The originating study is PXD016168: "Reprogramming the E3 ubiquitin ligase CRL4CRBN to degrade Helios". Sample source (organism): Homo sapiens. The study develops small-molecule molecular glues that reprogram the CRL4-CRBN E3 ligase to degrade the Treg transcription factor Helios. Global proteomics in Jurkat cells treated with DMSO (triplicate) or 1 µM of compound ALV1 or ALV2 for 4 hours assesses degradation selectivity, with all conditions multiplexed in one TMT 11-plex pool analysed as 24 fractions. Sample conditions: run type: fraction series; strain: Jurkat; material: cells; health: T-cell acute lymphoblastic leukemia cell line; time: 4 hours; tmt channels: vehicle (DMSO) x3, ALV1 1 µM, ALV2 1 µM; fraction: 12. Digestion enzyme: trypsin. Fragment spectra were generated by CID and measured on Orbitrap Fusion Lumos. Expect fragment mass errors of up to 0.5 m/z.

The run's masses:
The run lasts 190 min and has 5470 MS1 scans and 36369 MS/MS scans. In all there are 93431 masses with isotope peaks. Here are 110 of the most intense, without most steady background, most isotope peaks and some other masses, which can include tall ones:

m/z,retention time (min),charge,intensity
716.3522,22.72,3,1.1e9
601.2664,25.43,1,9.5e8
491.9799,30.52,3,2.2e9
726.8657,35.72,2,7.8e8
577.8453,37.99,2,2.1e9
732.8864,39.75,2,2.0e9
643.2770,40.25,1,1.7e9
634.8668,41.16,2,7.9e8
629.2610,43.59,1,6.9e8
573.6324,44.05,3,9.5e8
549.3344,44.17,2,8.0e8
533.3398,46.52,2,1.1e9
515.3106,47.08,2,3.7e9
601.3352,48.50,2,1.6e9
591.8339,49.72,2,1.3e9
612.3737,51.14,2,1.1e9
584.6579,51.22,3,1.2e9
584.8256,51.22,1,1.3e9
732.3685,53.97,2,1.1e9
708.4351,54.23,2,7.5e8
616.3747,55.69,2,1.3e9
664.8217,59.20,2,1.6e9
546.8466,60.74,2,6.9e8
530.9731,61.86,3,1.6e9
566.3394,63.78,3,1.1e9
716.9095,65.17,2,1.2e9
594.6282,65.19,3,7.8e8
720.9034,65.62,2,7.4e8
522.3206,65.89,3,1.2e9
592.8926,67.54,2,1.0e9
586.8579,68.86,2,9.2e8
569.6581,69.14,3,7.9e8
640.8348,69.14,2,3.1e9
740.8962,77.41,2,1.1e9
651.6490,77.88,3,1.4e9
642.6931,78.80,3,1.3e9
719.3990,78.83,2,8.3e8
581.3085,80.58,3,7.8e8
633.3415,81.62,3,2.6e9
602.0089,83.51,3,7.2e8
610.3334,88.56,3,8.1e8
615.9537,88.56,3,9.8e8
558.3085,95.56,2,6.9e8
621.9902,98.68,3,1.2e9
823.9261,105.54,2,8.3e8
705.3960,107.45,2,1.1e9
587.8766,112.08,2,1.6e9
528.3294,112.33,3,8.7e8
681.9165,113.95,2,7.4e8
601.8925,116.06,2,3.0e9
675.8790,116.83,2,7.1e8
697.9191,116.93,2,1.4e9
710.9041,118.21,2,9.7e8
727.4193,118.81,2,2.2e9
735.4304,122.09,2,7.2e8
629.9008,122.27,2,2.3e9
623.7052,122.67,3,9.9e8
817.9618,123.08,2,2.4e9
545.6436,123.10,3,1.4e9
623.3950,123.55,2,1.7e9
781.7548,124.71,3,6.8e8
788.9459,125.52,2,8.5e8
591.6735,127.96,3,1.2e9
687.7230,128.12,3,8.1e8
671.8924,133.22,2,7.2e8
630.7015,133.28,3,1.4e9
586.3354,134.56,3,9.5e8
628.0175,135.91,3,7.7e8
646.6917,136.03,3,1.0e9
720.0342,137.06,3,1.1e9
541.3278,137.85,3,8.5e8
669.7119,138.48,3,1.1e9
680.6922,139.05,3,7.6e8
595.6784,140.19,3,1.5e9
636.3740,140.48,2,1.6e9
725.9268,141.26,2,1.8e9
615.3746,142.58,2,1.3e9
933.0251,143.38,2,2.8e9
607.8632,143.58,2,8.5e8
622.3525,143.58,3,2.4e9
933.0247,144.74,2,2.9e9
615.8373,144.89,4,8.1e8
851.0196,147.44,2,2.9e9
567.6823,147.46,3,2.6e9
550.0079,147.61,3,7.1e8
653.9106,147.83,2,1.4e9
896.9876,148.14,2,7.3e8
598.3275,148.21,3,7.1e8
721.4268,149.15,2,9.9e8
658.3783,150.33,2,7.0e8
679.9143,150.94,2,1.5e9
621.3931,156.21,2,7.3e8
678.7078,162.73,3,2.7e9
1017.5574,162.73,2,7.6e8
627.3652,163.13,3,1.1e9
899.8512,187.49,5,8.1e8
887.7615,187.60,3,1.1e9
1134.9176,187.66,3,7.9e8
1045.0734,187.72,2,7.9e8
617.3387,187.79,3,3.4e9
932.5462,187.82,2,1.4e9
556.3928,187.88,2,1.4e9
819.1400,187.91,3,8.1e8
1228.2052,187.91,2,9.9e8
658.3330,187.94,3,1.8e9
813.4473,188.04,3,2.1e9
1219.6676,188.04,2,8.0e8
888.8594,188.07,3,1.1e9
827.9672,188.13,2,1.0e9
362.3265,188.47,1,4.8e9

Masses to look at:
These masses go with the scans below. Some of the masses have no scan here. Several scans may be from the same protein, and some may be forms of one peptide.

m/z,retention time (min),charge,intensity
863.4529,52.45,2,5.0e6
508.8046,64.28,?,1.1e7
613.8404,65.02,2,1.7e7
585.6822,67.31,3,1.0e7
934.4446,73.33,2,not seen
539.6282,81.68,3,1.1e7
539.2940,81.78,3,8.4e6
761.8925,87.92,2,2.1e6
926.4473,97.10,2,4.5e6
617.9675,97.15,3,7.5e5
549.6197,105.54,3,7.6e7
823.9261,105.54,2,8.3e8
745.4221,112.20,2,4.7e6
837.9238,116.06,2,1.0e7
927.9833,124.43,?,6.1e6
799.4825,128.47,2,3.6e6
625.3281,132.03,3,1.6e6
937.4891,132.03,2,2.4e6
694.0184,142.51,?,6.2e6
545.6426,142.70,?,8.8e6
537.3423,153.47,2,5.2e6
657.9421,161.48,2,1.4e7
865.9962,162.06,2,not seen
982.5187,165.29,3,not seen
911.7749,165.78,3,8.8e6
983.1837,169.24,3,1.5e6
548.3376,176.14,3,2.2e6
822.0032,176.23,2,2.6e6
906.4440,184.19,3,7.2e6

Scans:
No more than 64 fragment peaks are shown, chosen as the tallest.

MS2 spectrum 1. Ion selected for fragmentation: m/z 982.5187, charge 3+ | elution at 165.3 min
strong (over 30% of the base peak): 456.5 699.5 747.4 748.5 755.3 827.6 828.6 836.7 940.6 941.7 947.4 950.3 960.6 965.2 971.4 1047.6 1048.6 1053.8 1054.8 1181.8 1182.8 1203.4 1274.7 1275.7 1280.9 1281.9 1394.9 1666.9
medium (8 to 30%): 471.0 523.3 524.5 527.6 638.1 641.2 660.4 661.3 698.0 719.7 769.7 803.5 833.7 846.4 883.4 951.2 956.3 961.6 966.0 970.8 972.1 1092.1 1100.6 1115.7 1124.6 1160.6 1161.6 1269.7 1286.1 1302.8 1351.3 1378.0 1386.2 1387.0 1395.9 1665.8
Putative peptide: (tmt)-LLAGDQILQVNNYNISNVSHNYAR (confidence 99%)
Annotation: b2 at 456.5, b7^2 at 471.0, y4 at 523.3, b3 or b8^2 at 527.6, y11^2 at 638.1, b10^2 at 641.2, y5 at 660.4, b11^2 at 698.0, b5 at 699.5, y12^2 at 719.7, y6 at 747.4, y6 iso1 at 748.5, b12^2 at 755.3, b6 or b13-H2O^2 at 827.6, y14^2 at 833.7, b13^2 at 836.7, y7 at 846.4, y15^2 at 883.4, b7 at 940.6, y16^2 at 947.4, b15^2 at 950.3, y8 at 960.6, y8 iso1 at 961.6, y9 at 1047.6, y9 iso1 at 1048.6, b8 at 1053.8, b18^2 at 1100.6, y10 at 1160.6, y10 iso1 at 1161.6, b9 or y20^2 at 1181.8, y11 at 1274.7, y11 iso1 at 1275.7, b10 at 1280.9, b10 iso1 at 1281.9, b23^2 at 1386.2, b11 at 1394.9, b11 iso1 at 1395.9, y14 at 1665.8

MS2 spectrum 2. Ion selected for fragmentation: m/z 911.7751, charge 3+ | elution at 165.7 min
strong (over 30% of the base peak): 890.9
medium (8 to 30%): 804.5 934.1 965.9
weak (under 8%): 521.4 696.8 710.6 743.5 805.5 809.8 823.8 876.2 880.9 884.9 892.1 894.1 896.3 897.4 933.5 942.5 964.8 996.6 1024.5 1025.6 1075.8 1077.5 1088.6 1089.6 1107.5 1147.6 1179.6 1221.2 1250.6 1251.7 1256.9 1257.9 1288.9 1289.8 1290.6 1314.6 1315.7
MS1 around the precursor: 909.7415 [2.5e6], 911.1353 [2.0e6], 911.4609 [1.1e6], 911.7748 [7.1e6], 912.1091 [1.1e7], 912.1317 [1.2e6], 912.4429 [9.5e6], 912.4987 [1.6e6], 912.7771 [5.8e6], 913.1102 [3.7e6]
Putative peptide: (tmt)-FGSPADSWWRPEPTM(ox)PPTSWR (confidence 90%)
Annotation: b10^2 at 710.6, b6 at 804.5, b6 iso1 at 805.5, b12^2 at 823.8, y7 at 890.9, y7 iso1 at 892.1, y15^2 at 965.9

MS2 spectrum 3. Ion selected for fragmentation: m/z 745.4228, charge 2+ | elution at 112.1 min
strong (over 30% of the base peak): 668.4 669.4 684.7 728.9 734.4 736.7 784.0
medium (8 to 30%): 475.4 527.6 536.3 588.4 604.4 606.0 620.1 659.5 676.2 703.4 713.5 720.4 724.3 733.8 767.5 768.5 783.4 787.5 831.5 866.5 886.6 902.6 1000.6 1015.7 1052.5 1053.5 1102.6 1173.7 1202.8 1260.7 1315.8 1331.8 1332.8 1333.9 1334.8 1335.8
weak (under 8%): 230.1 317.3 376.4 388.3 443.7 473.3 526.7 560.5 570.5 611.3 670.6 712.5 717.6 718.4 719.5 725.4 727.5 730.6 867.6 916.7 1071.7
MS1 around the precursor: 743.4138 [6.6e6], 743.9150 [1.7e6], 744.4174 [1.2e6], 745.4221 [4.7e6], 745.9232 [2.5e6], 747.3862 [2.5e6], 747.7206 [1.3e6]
Putative peptide: (tmt)-SASLAQVNAMLR (confidence 99%)
Annotation: b1 at 317.3, b2 at 388.3, y4-NH3 at 473.3, b3 at 475.4, a4 at 560.5, b4-H2O at 570.5, b4 at 588.4, y5 at 604.4, b5 at 659.5, y6 at 703.4, p-H2O^2 at 736.7, b6 at 787.5, y7 at 831.5, b7 at 886.6, y8 at 902.6, b8 at 1000.6, y9 at 1015.7, b9 at 1071.7, y10 at 1102.6, y11 at 1173.7, b10 at 1202.8, b11 at 1315.8

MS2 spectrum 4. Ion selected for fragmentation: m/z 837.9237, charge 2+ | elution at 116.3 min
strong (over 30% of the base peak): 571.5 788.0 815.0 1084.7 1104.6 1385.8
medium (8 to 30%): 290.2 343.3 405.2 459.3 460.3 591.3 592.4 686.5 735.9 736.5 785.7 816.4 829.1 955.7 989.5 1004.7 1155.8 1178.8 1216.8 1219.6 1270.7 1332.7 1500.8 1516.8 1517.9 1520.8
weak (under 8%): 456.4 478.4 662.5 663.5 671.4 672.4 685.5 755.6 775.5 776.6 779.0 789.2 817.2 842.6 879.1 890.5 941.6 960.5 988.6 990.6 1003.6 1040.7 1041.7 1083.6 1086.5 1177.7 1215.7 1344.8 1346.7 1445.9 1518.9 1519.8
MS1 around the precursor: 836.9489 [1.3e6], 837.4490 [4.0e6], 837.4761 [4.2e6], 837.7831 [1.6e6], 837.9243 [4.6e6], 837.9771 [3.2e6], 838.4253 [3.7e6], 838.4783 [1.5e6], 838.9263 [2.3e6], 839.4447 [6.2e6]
Putative peptide: (tmt)-ILDS(fo)VGIEADDDR (confidence 90%)
Annotation: y2 at 290.2, b1 at 343.3, y3 at 405.2, b2 at 456.4, b3 at 571.5, y5 at 591.3, y5 iso1 at 592.4, b4 at 686.5, b5 at 785.7, y7-NH3 at 816.4, p-H2O^2 at 829.1, b6 at 842.6, y8 at 890.5, b7 at 955.7, y9 at 989.5, y9 iso1 at 990.6, b8 at 1084.7, y10-H2O at 1086.5, y10 at 1104.6, b9 at 1155.8, y11 at 1219.6, b10 at 1270.7, y12 at 1332.7, b11 at 1385.8, b12 at 1500.8

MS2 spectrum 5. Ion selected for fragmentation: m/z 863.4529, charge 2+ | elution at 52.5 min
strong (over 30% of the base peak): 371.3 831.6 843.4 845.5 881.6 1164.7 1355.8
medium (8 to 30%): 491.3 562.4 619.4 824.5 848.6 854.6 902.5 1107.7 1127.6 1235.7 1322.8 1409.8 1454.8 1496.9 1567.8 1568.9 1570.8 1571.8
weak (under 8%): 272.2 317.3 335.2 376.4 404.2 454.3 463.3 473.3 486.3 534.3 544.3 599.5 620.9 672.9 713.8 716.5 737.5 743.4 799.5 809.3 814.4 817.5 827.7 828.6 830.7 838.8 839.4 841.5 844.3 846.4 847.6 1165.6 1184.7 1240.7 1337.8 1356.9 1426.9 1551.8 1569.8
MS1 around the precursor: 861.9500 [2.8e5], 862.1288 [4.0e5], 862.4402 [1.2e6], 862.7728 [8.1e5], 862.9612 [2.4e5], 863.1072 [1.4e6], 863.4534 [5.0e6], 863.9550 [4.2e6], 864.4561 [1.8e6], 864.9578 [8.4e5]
Putative peptide: (tmt)-SSSAGPEGPQLDVPR (confidence 99%)
Annotation: y2 at 272.2, b1 at 317.3, y3 at 371.3, a2 at 376.4, b2 at 404.2, a3 at 463.3, b3-H2O at 473.3, y4 at 486.3, b3 at 491.3, a4 at 534.3, b4-H2O at 544.3, b4 at 562.4, y5 at 599.5, b5 at 619.4, b6 at 716.5, a7 at 817.5, y7 at 824.5, b7 at 845.5, b7 iso1 at 846.4, p-H2O^2 at 854.6, y8 at 881.6, b8 at 902.5, y10 at 1107.7, b10 at 1127.6, y11 at 1164.7, y11 iso1 at 1165.6, y12 at 1235.7, b11 at 1240.7, y13 at 1322.8, b12-H2O at 1337.8, b12 at 1355.8, b12 iso1 at 1356.9, y14 at 1409.8, a13 at 1426.9, b13 at 1454.8, b14 at 1551.8

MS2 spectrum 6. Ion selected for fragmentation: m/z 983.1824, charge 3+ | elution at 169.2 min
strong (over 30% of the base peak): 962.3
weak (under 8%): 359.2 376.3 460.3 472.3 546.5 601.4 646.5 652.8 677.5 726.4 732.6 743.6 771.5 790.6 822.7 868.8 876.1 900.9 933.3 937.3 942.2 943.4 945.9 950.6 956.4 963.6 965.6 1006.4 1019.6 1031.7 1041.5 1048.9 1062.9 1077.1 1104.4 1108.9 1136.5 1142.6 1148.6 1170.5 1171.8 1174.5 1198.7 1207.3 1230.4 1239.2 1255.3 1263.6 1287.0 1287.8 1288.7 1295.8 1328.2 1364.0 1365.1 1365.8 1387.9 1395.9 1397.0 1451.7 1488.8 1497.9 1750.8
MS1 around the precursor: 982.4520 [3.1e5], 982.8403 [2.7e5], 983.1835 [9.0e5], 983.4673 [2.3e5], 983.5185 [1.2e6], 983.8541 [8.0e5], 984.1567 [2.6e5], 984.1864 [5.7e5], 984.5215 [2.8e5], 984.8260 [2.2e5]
Putative peptide: (tmt)-EIEMASEERPPAQALEIM(ox)MGLK(tmt) (confidence 90%); (tmt)-EIEMASEERPPAQALEIMM(ox)GLK(tmt) (confidence 5%)
Localization is not certain.
Annotation for the leading candidate: b14-H2O^2 at 876.1, b16^2 at 1006.4, b17^2 at 1062.9

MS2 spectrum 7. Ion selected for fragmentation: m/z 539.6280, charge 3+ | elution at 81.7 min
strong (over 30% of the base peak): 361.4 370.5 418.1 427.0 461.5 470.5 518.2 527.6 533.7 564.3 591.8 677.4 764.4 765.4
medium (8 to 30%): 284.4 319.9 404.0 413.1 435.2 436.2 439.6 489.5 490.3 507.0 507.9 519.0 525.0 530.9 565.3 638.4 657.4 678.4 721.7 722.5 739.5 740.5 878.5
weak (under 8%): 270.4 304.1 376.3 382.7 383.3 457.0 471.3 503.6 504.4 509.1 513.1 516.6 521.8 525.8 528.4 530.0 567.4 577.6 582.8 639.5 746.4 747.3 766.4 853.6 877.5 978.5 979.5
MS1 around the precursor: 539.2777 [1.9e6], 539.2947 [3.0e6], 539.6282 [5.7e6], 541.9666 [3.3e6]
Putative peptide: (tmt)-HSLATISLEMER with an M+1 precursor (confidence 99%)
Annotation: b3^2 at 284.4, y2 at 304.1, b4^2 at 319.9, b5^2 at 370.5, y6^2 at 382.7, b6^2 at 427.0, y3 at 435.2, y7^2 at 439.6, b7-H2O^2 at 461.5, b7^2 at 470.5, p-H2O^3 at 533.7, y4 at 564.3, b3 at 567.4, b9^2 at 591.8, b4 at 638.4, b4 iso1 at 639.5, y5 at 677.4, b11^2 at 721.7, b5 at 739.5, y6-H2O at 746.4, y6 at 764.4, y7 at 877.5, y8 at 978.5

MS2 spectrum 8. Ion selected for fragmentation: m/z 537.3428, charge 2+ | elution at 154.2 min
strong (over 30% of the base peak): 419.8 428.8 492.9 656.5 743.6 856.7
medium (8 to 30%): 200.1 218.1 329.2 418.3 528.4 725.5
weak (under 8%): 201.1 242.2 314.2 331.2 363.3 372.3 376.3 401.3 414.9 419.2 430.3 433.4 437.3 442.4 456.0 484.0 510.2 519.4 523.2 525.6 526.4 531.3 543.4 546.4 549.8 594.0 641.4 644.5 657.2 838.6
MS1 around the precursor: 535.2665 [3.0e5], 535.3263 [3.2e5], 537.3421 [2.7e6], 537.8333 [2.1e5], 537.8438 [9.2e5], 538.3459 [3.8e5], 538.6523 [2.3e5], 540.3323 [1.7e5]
Putative peptide: (tmt)-TVLLSIQA (confidence 75%); (tmt)-VTLLSIQA (confidence 15%); (tmt)-TVLLSLQA (confidence 10%)
Annotation for the leading candidate: y2-H2O at 200.1, y2 at 218.1, y4-NH3 at 401.3, y4 at 418.3, y4 iso1 at 419.2, b2 at 430.3, p-H2O^2 at 528.4, b3 at 543.4, b4 at 656.5, b5-H2O or y7-H2O at 725.5, y7 at 743.6, b6-H2O at 838.6, b6 at 856.7

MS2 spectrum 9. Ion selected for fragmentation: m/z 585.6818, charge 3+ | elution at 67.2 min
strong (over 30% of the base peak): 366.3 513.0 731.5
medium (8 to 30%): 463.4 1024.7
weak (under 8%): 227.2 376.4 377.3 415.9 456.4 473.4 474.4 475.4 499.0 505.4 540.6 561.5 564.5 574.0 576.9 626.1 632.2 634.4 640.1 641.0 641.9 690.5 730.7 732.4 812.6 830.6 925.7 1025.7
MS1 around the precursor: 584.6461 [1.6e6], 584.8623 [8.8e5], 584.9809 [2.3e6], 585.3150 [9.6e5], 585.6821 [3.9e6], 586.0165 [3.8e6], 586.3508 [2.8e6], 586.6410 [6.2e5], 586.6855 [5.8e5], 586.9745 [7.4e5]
Putative peptide: K(tmt)LDPEIVPEEK(tmt) (confidence 90%); (tmt)-KLDPEIVPEEK(tmt) (confidence 5%)
Localization is not certain.
Annotation for the leading candidate: y4^2 at 366.3, y1 at 376.4, y1 iso1 at 377.3, y5^2 at 415.9, b6^2 or y6-H2O^2 at 463.4, y2 at 505.4, b7^2 at 513.0, b8^2 at 561.5, y3 at 634.4, y4 at 731.5, y4 iso1 at 732.4, y5 at 830.6, b6 at 925.7, b7 at 1024.7, b7 iso1 at 1025.7

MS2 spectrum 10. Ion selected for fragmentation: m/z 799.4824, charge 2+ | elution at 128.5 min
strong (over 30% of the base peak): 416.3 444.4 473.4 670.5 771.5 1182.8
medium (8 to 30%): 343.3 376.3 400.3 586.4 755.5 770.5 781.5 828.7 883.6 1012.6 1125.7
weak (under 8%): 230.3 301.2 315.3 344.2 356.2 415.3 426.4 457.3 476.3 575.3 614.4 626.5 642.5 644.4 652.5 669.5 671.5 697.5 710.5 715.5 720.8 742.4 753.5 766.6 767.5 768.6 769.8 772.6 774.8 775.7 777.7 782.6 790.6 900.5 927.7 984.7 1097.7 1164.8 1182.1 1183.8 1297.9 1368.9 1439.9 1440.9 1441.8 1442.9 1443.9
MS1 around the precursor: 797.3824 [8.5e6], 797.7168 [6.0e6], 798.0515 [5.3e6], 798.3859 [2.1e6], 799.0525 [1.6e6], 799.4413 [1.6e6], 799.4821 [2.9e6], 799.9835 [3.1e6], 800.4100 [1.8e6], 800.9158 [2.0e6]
Putative peptide: (tmt)-ADPTGVLELPK(tmt) (confidence 99%)
Annotation: b1 at 301.2, y1 at 376.3, b2 at 416.3, y2 at 473.4, y3 at 586.4, b4 at 614.4, b5 at 671.5, y4 at 715.5, b6-NH3 at 753.5, b6 at 770.5, p-H2O^2 at 790.6, y5 at 828.7, b7 at 883.6, y6 at 927.7, y7 at 984.7, b8 at 1012.6, a9 at 1097.7, b9 at 1125.7, y9-H2O at 1164.8, y9 at 1182.8, y9 iso1 at 1183.8, y10 at 1297.9

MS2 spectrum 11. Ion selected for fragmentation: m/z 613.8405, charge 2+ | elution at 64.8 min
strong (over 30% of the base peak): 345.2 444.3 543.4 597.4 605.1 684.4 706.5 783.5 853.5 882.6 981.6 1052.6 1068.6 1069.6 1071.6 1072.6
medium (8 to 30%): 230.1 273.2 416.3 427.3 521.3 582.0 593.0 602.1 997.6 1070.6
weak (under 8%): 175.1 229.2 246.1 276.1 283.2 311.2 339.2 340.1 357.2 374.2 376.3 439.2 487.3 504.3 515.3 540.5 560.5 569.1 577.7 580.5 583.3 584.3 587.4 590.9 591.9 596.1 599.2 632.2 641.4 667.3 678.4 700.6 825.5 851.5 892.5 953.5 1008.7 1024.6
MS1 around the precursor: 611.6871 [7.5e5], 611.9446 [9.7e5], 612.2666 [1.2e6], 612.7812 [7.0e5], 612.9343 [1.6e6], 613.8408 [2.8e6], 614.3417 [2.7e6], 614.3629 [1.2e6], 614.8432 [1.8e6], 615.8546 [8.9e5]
Putative peptide: (tmt)-DVVYFQAR (confidence 99%)
Annotation: y1 at 175.1, y2-NH3 at 229.2, y2 at 246.1, b1 at 345.2, y3-NH3 at 357.2, y3 at 374.2, a2 at 416.3, b2-NH3 at 427.3, b2 at 444.3, y4-NH3 at 504.3, a3 at 515.3, y4 at 521.3, b3 at 543.4, p-H2O^2 at 605.1, y5-NH3 at 667.3, a4 at 678.4, y5 at 684.4, b4 at 706.5, y6 at 783.5, a5 at 825.5, b5 at 853.5, y7 at 882.6, a6 at 953.5, b6 at 981.6, a7 at 1024.6, b7 at 1052.6

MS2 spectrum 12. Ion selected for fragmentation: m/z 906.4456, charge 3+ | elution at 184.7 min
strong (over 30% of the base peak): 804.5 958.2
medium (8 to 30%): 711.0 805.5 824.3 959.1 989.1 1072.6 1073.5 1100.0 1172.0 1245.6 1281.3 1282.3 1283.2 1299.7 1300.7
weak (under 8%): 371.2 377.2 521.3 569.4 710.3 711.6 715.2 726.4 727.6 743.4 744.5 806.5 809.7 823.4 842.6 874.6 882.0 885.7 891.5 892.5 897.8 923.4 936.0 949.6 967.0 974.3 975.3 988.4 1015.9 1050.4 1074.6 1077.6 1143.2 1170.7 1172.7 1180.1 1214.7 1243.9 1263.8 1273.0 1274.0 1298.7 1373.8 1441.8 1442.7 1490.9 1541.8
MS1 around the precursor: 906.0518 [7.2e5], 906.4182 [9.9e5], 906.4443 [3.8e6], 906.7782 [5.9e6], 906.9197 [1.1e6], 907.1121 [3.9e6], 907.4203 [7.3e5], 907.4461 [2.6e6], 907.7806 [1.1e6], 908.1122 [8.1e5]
Against scan 2, the neutral mass is about 15.99 Da lighter. The peaks in common include that scan's b6, b10^2 and b12^2. Shifted by that mass: scan 2's y7 to 874.6.
Putative peptide: (tmt)-FGSPADSWWRPEPTMPPTSWR (confidence 99%)
Annotation: b1 at 377.2, b3 at 521.3, b10^2 at 710.3, y6-NH3 at 726.4, y6 at 743.4, y6 iso1 at 744.5, b6 at 804.5, b6 iso1 at 805.5, b12^2 at 823.4, y7 at 874.6, b7 at 891.5, y9 at 1072.6, b8 at 1077.6, b9-H2O at 1245.6, y11 at 1298.7

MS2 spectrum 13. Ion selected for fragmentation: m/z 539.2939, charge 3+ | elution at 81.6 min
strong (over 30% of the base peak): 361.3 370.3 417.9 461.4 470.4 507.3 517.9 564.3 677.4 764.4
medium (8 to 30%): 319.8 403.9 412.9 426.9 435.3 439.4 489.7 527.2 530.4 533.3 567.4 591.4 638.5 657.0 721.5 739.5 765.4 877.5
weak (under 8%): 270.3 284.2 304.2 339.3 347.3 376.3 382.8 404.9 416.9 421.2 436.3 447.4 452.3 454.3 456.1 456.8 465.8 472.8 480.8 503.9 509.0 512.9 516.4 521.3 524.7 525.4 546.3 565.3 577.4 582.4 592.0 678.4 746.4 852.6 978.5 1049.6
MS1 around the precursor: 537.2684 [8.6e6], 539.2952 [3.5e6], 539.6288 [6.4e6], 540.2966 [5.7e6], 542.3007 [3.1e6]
Putative peptide: (tmt)-HSLATISLEMER (confidence 99%)
Annotation: b3^2 at 284.2, y2 at 304.2, b4^2 at 319.8, b5^2 at 370.3, y6^2 at 382.8, b6-H2O^2 at 417.9, b6^2 at 426.9, y3 at 435.3, y7^2 at 439.4, b2 at 454.3, b7-H2O^2 at 461.4, b7^2 at 470.4, y8^2 at 489.7, b8-H2O^2 at 517.9, y9^2 at 525.4, b8^2 at 527.2, p-H2O^3 at 533.3, y4-H2O at 546.3, y4 at 564.3, y4 iso1 at 565.3, b3 at 567.4, b9^2 at 591.4, b4 at 638.5, b10^2 at 657.0, y5 at 677.4, y5 iso1 at 678.4, b5-H2O or b11^2 at 721.5, b5 at 739.5, y6-H2O at 746.4, y6 at 764.4, y6 iso1 at 765.4, b6 at 852.6, y7 at 877.5, y8 at 978.5, y9 at 1049.6

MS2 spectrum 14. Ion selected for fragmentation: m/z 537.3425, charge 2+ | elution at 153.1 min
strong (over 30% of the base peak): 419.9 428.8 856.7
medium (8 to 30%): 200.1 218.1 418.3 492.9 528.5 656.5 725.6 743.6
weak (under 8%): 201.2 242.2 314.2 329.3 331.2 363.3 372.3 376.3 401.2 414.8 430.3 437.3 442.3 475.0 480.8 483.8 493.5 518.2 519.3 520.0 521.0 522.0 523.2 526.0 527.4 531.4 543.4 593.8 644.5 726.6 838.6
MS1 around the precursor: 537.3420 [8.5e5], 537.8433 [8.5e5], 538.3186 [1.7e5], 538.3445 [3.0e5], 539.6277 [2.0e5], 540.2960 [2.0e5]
Putative peptide: (tmt)-TVLLSIQA (confidence 65%); (tmt)-VTLLSIQA (confidence 25%); (tmt)-TVLLSLQA (confidence 10%)
Annotation for the leading candidate: y2-H2O at 200.1, y2 at 218.1, y4-NH3 at 401.2, y4 at 418.3, b2 at 430.3, p-H2O^2 at 528.5, b3 at 543.4, b4 at 656.5, b5-H2O or y7-H2O at 725.6, b5 or y7 at 743.6, b6-H2O at 838.6, b6 at 856.7

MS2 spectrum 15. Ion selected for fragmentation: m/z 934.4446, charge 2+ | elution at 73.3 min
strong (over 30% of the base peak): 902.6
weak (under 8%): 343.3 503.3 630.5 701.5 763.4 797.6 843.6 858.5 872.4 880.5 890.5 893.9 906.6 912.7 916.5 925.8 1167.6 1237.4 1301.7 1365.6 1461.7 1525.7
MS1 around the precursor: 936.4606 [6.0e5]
Putative peptide: (tmt)-IC(cam)PTPNNQFM(ox)MGGR (confidence 45%); (tmt)-IC(cam)PTPNNQFMM(ox)GGR (confidence 45%)
Localization is not certain.
Annotation for the leading candidate: b1 at 343.3, b2 at 503.3, b4 at 701.5, b6 at 912.7, b9 at 1301.7, y12 at 1365.6, y13 at 1525.7

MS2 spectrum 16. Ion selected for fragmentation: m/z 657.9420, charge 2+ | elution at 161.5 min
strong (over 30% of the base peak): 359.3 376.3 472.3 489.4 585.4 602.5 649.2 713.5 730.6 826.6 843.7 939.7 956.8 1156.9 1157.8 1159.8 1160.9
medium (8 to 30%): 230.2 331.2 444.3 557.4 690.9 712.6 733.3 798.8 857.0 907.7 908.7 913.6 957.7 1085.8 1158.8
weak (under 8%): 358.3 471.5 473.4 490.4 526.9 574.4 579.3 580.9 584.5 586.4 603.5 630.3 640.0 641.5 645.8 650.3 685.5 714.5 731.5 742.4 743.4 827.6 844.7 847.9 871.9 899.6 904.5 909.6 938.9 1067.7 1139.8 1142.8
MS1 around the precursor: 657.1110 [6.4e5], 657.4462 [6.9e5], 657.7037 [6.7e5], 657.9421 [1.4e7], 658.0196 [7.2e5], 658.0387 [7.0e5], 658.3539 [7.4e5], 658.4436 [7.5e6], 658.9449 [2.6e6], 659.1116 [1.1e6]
Putative peptide: (tmt)-EILQIIK(tmt) (confidence 45%); (tmt)-EILQLLK(tmt) (confidence 20%); (tmt)-ELIQLIK(tmt) (confidence 10%); (tmt)-EIIQLLK(tmt) (confidence 10%)
The I/L forms fit the peaks equally well.
Annotation for the leading candidate: a1 at 331.2, y1-H2O at 358.3, b1 at 359.3, y1 at 376.3, a2 at 444.3, y2-H2O at 471.5, b2 at 472.3, b2 iso1 at 473.4, y2 at 489.4, y2 iso1 at 490.4, a3 at 557.4, y3-H2O at 584.5, b3 at 585.4, b3 iso1 at 586.4, y3 at 602.5, y3 iso1 at 603.5, p-H2O^2 at 649.2, a4 at 685.5, b4 at 713.5, b4 iso1 at 714.5, y4 at 730.6, y4 iso1 at 731.5, b5 at 826.6, b5 iso1 at 827.6, y5 at 843.7, y5 iso1 at 844.7, b6 at 939.7, y6 at 956.8, y6 iso1 at 957.7

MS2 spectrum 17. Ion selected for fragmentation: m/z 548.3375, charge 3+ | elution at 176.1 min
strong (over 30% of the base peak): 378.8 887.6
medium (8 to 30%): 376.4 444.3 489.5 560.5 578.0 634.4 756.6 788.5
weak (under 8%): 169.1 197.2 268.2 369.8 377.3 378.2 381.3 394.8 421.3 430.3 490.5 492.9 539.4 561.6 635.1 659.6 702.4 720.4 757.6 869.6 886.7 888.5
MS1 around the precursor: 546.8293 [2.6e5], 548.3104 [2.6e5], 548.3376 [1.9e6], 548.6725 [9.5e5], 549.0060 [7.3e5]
Putative peptide: (tmt)-C(cam)LLDGVPVALK(tmt) (confidence 99%)
Annotation: y5-H2O^2 at 369.8, y1 at 376.4, y1 iso1 at 377.3, y5^2 at 378.8, b5^2 at 394.8, b6^2 at 444.3, y2 at 489.5, y2 iso1 at 490.5, b7^2 at 492.9, y3 at 560.5, y3 iso1 at 561.6, b9^2 at 578.0, b10^2 at 634.4, y4 at 659.6, y5 at 756.6, y5 iso1 at 757.6, b5 at 788.5, b6 at 887.6, b6 iso1 at 888.5

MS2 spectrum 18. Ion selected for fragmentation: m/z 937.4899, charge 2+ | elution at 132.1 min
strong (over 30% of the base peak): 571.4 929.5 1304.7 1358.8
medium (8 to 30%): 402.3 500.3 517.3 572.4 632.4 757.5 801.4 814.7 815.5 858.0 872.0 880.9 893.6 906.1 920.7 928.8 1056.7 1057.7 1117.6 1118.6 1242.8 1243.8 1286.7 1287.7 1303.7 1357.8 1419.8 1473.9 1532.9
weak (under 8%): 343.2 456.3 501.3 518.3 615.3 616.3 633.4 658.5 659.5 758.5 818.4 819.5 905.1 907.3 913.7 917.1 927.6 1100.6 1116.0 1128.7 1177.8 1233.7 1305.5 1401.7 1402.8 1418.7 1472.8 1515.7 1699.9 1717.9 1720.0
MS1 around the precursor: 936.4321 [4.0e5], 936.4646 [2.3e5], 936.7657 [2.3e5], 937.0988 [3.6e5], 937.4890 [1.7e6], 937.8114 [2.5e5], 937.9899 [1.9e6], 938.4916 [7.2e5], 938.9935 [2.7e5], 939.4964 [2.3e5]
Relative to scan 4, this peptide measures about 199.13 Da heavier. The peaks in common include that scan's b2 and b3. Moved by the same mass: scan 4's y10 to 1303.7 (y12 here), y11 to 1418.7 (y13 here).
Putative peptide: (tmt)-ILDSVGIEADDDRLN (confidence 99%)
Annotation: y3 at 402.3, b2 at 456.3, y4-NH3 at 500.3, y4-NH3 iso1 at 501.3, y4 at 517.3, y4 iso1 at 518.3, b3 at 571.4, b3 iso1 at 572.4, y5-NH3 at 615.3, y5 at 632.4, b4 at 658.5, b5 at 757.5, b5 iso1 at 758.5, y7-NH3 at 801.4, b6 at 814.7, y7 at 818.4, b7 at 927.6, p-H2O^2 at 928.8, b8 at 1056.7, y10-NH3 at 1100.6, y10 at 1117.6, b10 at 1242.8, y12-NH3 at 1286.7, y12 at 1303.7, b11 at 1357.8, y13-NH3 at 1401.7, y13 at 1418.7, b12 at 1472.8

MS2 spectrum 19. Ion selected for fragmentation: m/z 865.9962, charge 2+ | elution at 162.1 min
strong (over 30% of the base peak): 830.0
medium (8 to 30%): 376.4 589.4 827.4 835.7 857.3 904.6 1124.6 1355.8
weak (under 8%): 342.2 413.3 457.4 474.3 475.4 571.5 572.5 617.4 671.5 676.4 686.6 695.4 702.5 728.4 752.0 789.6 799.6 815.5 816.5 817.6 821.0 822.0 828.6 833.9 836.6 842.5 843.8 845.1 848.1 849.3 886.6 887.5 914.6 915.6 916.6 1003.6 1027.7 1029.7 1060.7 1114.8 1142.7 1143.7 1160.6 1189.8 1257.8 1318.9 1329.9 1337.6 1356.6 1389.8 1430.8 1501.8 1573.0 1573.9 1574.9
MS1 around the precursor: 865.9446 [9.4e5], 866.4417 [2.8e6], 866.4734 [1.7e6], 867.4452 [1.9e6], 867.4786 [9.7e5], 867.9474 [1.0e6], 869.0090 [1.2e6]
Putative peptide: (tmt)-ATSQSLVILDELGR (confidence 99%)
Annotation: y4-NH3 at 457.4, y4 at 474.3, y5-H2O at 571.5, y5-H2O iso1 at 572.5, y5 or a4 at 589.4, b4 at 617.4, y6 at 702.5, a6 at 789.6, b6 at 817.6, p-H2O^2 at 857.3, b7 at 916.6, b8 at 1029.7, b9 at 1142.7, b9 iso1 at 1143.7, b10 at 1257.8

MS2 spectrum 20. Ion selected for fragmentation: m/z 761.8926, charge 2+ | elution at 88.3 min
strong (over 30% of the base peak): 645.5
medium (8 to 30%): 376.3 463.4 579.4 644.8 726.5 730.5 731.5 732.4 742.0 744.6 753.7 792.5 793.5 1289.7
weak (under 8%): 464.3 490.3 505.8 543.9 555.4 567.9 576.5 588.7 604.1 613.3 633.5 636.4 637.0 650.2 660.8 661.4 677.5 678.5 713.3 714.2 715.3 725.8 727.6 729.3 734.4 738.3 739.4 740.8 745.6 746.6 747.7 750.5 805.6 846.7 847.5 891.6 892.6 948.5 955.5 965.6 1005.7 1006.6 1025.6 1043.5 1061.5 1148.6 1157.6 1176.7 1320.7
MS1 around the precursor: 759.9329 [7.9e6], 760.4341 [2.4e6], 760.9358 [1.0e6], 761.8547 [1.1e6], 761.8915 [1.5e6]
Putative peptide: SM(ox)PWNVDTLSK(tmt) (confidence 99%)
Annotation: y1 at 376.3, y2 at 463.4, y2 iso1 at 464.3, a4 at 490.3, y3 at 576.5, y9^2 at 644.8, y4 at 677.5, b6-H2O at 713.3, b6-NH3 at 714.2, p-NH3^2 at 753.7, y5 at 792.5, y6 at 891.6, y7 at 1005.7, b9-NH3 at 1043.5

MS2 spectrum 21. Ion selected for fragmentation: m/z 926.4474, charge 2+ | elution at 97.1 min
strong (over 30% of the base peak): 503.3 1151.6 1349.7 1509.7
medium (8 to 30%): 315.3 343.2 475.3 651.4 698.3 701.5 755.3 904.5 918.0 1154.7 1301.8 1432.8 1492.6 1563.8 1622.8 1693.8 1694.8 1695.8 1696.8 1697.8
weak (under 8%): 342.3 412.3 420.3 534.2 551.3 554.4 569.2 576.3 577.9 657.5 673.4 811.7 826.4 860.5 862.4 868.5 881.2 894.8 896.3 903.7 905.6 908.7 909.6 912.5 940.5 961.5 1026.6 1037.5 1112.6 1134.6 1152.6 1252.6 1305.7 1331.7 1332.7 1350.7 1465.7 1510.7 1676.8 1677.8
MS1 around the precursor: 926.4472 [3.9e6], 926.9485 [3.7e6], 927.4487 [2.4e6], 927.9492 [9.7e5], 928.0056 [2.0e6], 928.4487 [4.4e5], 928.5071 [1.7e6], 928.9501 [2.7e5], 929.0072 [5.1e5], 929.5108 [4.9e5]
Putative peptide: (tmt)-IC(cam)PTPNNQFMMGGR (confidence 99%)
Annotation: a1 at 315.3, b1 at 343.2, y4 at 420.3, a2 at 475.3, b2 at 503.3, y5-NH3 at 534.2, y5 at 551.3, y10^2 at 576.3, a4 at 673.4, y6 at 698.3, b4 at 701.5, y13^2 at 755.3, y7 at 826.4, b6 at 912.5, y8 at 940.5, b7 at 1026.6, y9-NH3 at 1037.5, y10-NH3 at 1134.6, y10 at 1151.6, y10 iso1 at 1152.6, b8 at 1154.7, y11 at 1252.6, b9 at 1301.8, y12-H2O at 1331.7, y12-NH3 at 1332.7, y12 at 1349.7, y12 iso1 at 1350.7, b10 at 1432.8, y13-NH3 at 1492.6, y13 at 1509.7, y13 iso1 at 1510.7, b11 at 1563.8, b13 at 1677.8

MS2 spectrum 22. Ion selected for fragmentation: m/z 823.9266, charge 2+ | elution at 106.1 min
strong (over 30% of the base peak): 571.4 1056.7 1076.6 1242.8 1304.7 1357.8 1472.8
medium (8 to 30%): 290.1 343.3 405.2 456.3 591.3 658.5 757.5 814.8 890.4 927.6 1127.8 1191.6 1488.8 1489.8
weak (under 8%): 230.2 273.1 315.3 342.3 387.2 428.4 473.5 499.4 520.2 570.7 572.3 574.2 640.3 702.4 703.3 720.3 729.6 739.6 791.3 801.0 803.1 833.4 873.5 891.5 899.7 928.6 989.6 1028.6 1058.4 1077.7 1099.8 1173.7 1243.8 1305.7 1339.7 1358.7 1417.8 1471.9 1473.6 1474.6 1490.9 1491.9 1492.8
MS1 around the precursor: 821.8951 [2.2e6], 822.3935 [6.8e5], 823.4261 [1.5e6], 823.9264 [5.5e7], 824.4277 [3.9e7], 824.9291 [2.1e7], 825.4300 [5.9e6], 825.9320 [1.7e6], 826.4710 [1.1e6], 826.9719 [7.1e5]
Relative to scan 4, this peptide measures about 27.99 Da lighter. Recurring here: scan 4's b1, b2, b3, y2, y3, y5, y8 and y9. Moved by the same mass: that scan's b4 to 658.5, b5 to 757.5, b7 to 927.6, b8 to 1056.7, b9 to 1127.8.
Putative peptide: (tmt)-ILDSVGIEADDDR (confidence 99%)
Annotation: y2 at 290.1, a1 at 315.3, b1 at 343.3, y3 at 405.2, b2 at 456.3, y4 at 520.2, b3 at 571.4, b3 iso1 at 572.3, y5 at 591.3, b4 at 658.5, y6-NH3 at 703.3, y6 at 720.3, a5 at 729.6, b5-H2O at 739.6, b5 at 757.5, p-H2O^2 at 814.8, y7 at 833.4, y8-NH3 at 873.5, y8 at 890.4, y8 iso1 at 891.5, a7 at 899.7, b7 at 927.6, b7 iso1 at 928.6, y9 at 989.6, b8 at 1056.7, y10-H2O at 1058.4, y10 at 1076.6, y10 iso1 at 1077.7, b9 at 1127.8, y11 at 1191.6, b10 at 1242.8, b10 iso1 at 1243.8, y12 at 1304.7, y12 iso1 at 1305.7, b11-H2O at 1339.7, b11 at 1357.8, b11 iso1 at 1358.7, b12 at 1472.8, b12 iso1 at 1473.6

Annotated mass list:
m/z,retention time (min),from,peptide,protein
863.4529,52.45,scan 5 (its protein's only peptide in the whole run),(tmt)-SSSAGPEGPQLDVPR,CBFA2T3 (rests on one peptide)
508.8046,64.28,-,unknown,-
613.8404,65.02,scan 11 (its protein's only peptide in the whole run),(tmt)-DVVYFQAR,ANAPC5 (rests on one peptide)
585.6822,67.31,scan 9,K(tmt)LDPEIVPEEK(tmt) (site uncertain),RNMT
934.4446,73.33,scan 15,(tmt)-IC(cam)PTPNNQFM(ox)MGGR (site uncertain),RASA1
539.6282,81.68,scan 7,(tmt)-HSLATISLEMER with an M+1 precursor,CROCC
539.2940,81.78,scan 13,(tmt)-HSLATISLEMER,CROCC
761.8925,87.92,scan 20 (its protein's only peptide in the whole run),SM(ox)PWNVDTLSK(tmt),CDC37 (rests on one peptide)
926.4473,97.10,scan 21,(tmt)-IC(cam)PTPNNQFMMGGR,RASA1
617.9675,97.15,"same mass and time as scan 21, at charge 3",(tmt)-IC(cam)PTPNNQFMMGGR,RASA1
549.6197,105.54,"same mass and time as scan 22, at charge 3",(tmt)-ILDSVGIEADDDR,RPLP2
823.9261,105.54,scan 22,(tmt)-ILDSVGIEADDDR,RPLP2
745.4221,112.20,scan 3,(tmt)-SASLAQVNAMLR,CROCC
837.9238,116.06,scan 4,(tmt)-ILDS(fo)VGIEADDDR,RPLP2
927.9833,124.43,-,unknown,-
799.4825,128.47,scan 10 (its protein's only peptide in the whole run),(tmt)-ADPTGVLELPK(tmt),E2F4 (rests on one peptide)
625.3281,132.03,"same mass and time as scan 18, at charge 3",(tmt)-ILDSVGIEADDDRLN,RPLP2
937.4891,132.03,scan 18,(tmt)-ILDSVGIEADDDRLN,RPLP2
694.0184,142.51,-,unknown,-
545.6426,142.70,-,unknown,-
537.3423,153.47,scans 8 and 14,(tmt)-TVLLSIQA (I or L uncertain),UBE2N (or a close relative)
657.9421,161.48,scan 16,(tmt)-EILQIIK(tmt) (I or L uncertain),SRP68 (or a close relative)
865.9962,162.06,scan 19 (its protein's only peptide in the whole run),(tmt)-ATSQSLVILDELGR,MSH3 (rests on one peptide)
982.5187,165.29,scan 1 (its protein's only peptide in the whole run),(tmt)-LLAGDQILQVNNYNISNVSHNYAR,LNX2 (rests on one peptide)
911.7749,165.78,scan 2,(tmt)-FGSPADSWWRPEPTM(ox)PPTSWR,DHX30
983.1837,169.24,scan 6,(tmt)-EIEMASEERPPAQALEIM(ox)MGLK(tmt) (site uncertain),MAP4
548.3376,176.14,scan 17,(tmt)-C(cam)LLDGVPVALK(tmt),NEK7
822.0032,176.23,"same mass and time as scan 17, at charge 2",(tmt)-C(cam)LLDGVPVALK(tmt),NEK7
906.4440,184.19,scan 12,(tmt)-FGSPADSWWRPEPTMPPTSWR,DHX30

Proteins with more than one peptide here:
- Scans 3, 7 and 13: 2 peptides of Rootletin (CROCC, Q5TZA2). These scans cover residues 229-240 and 1083-1094 of its 2017 residues.
- Scans 4, 18 and 22: 2 peptides of Large ribosomal subunit protein P2 (RPLP2, P05387). These scans cover residues 26-40 of its 115 residues.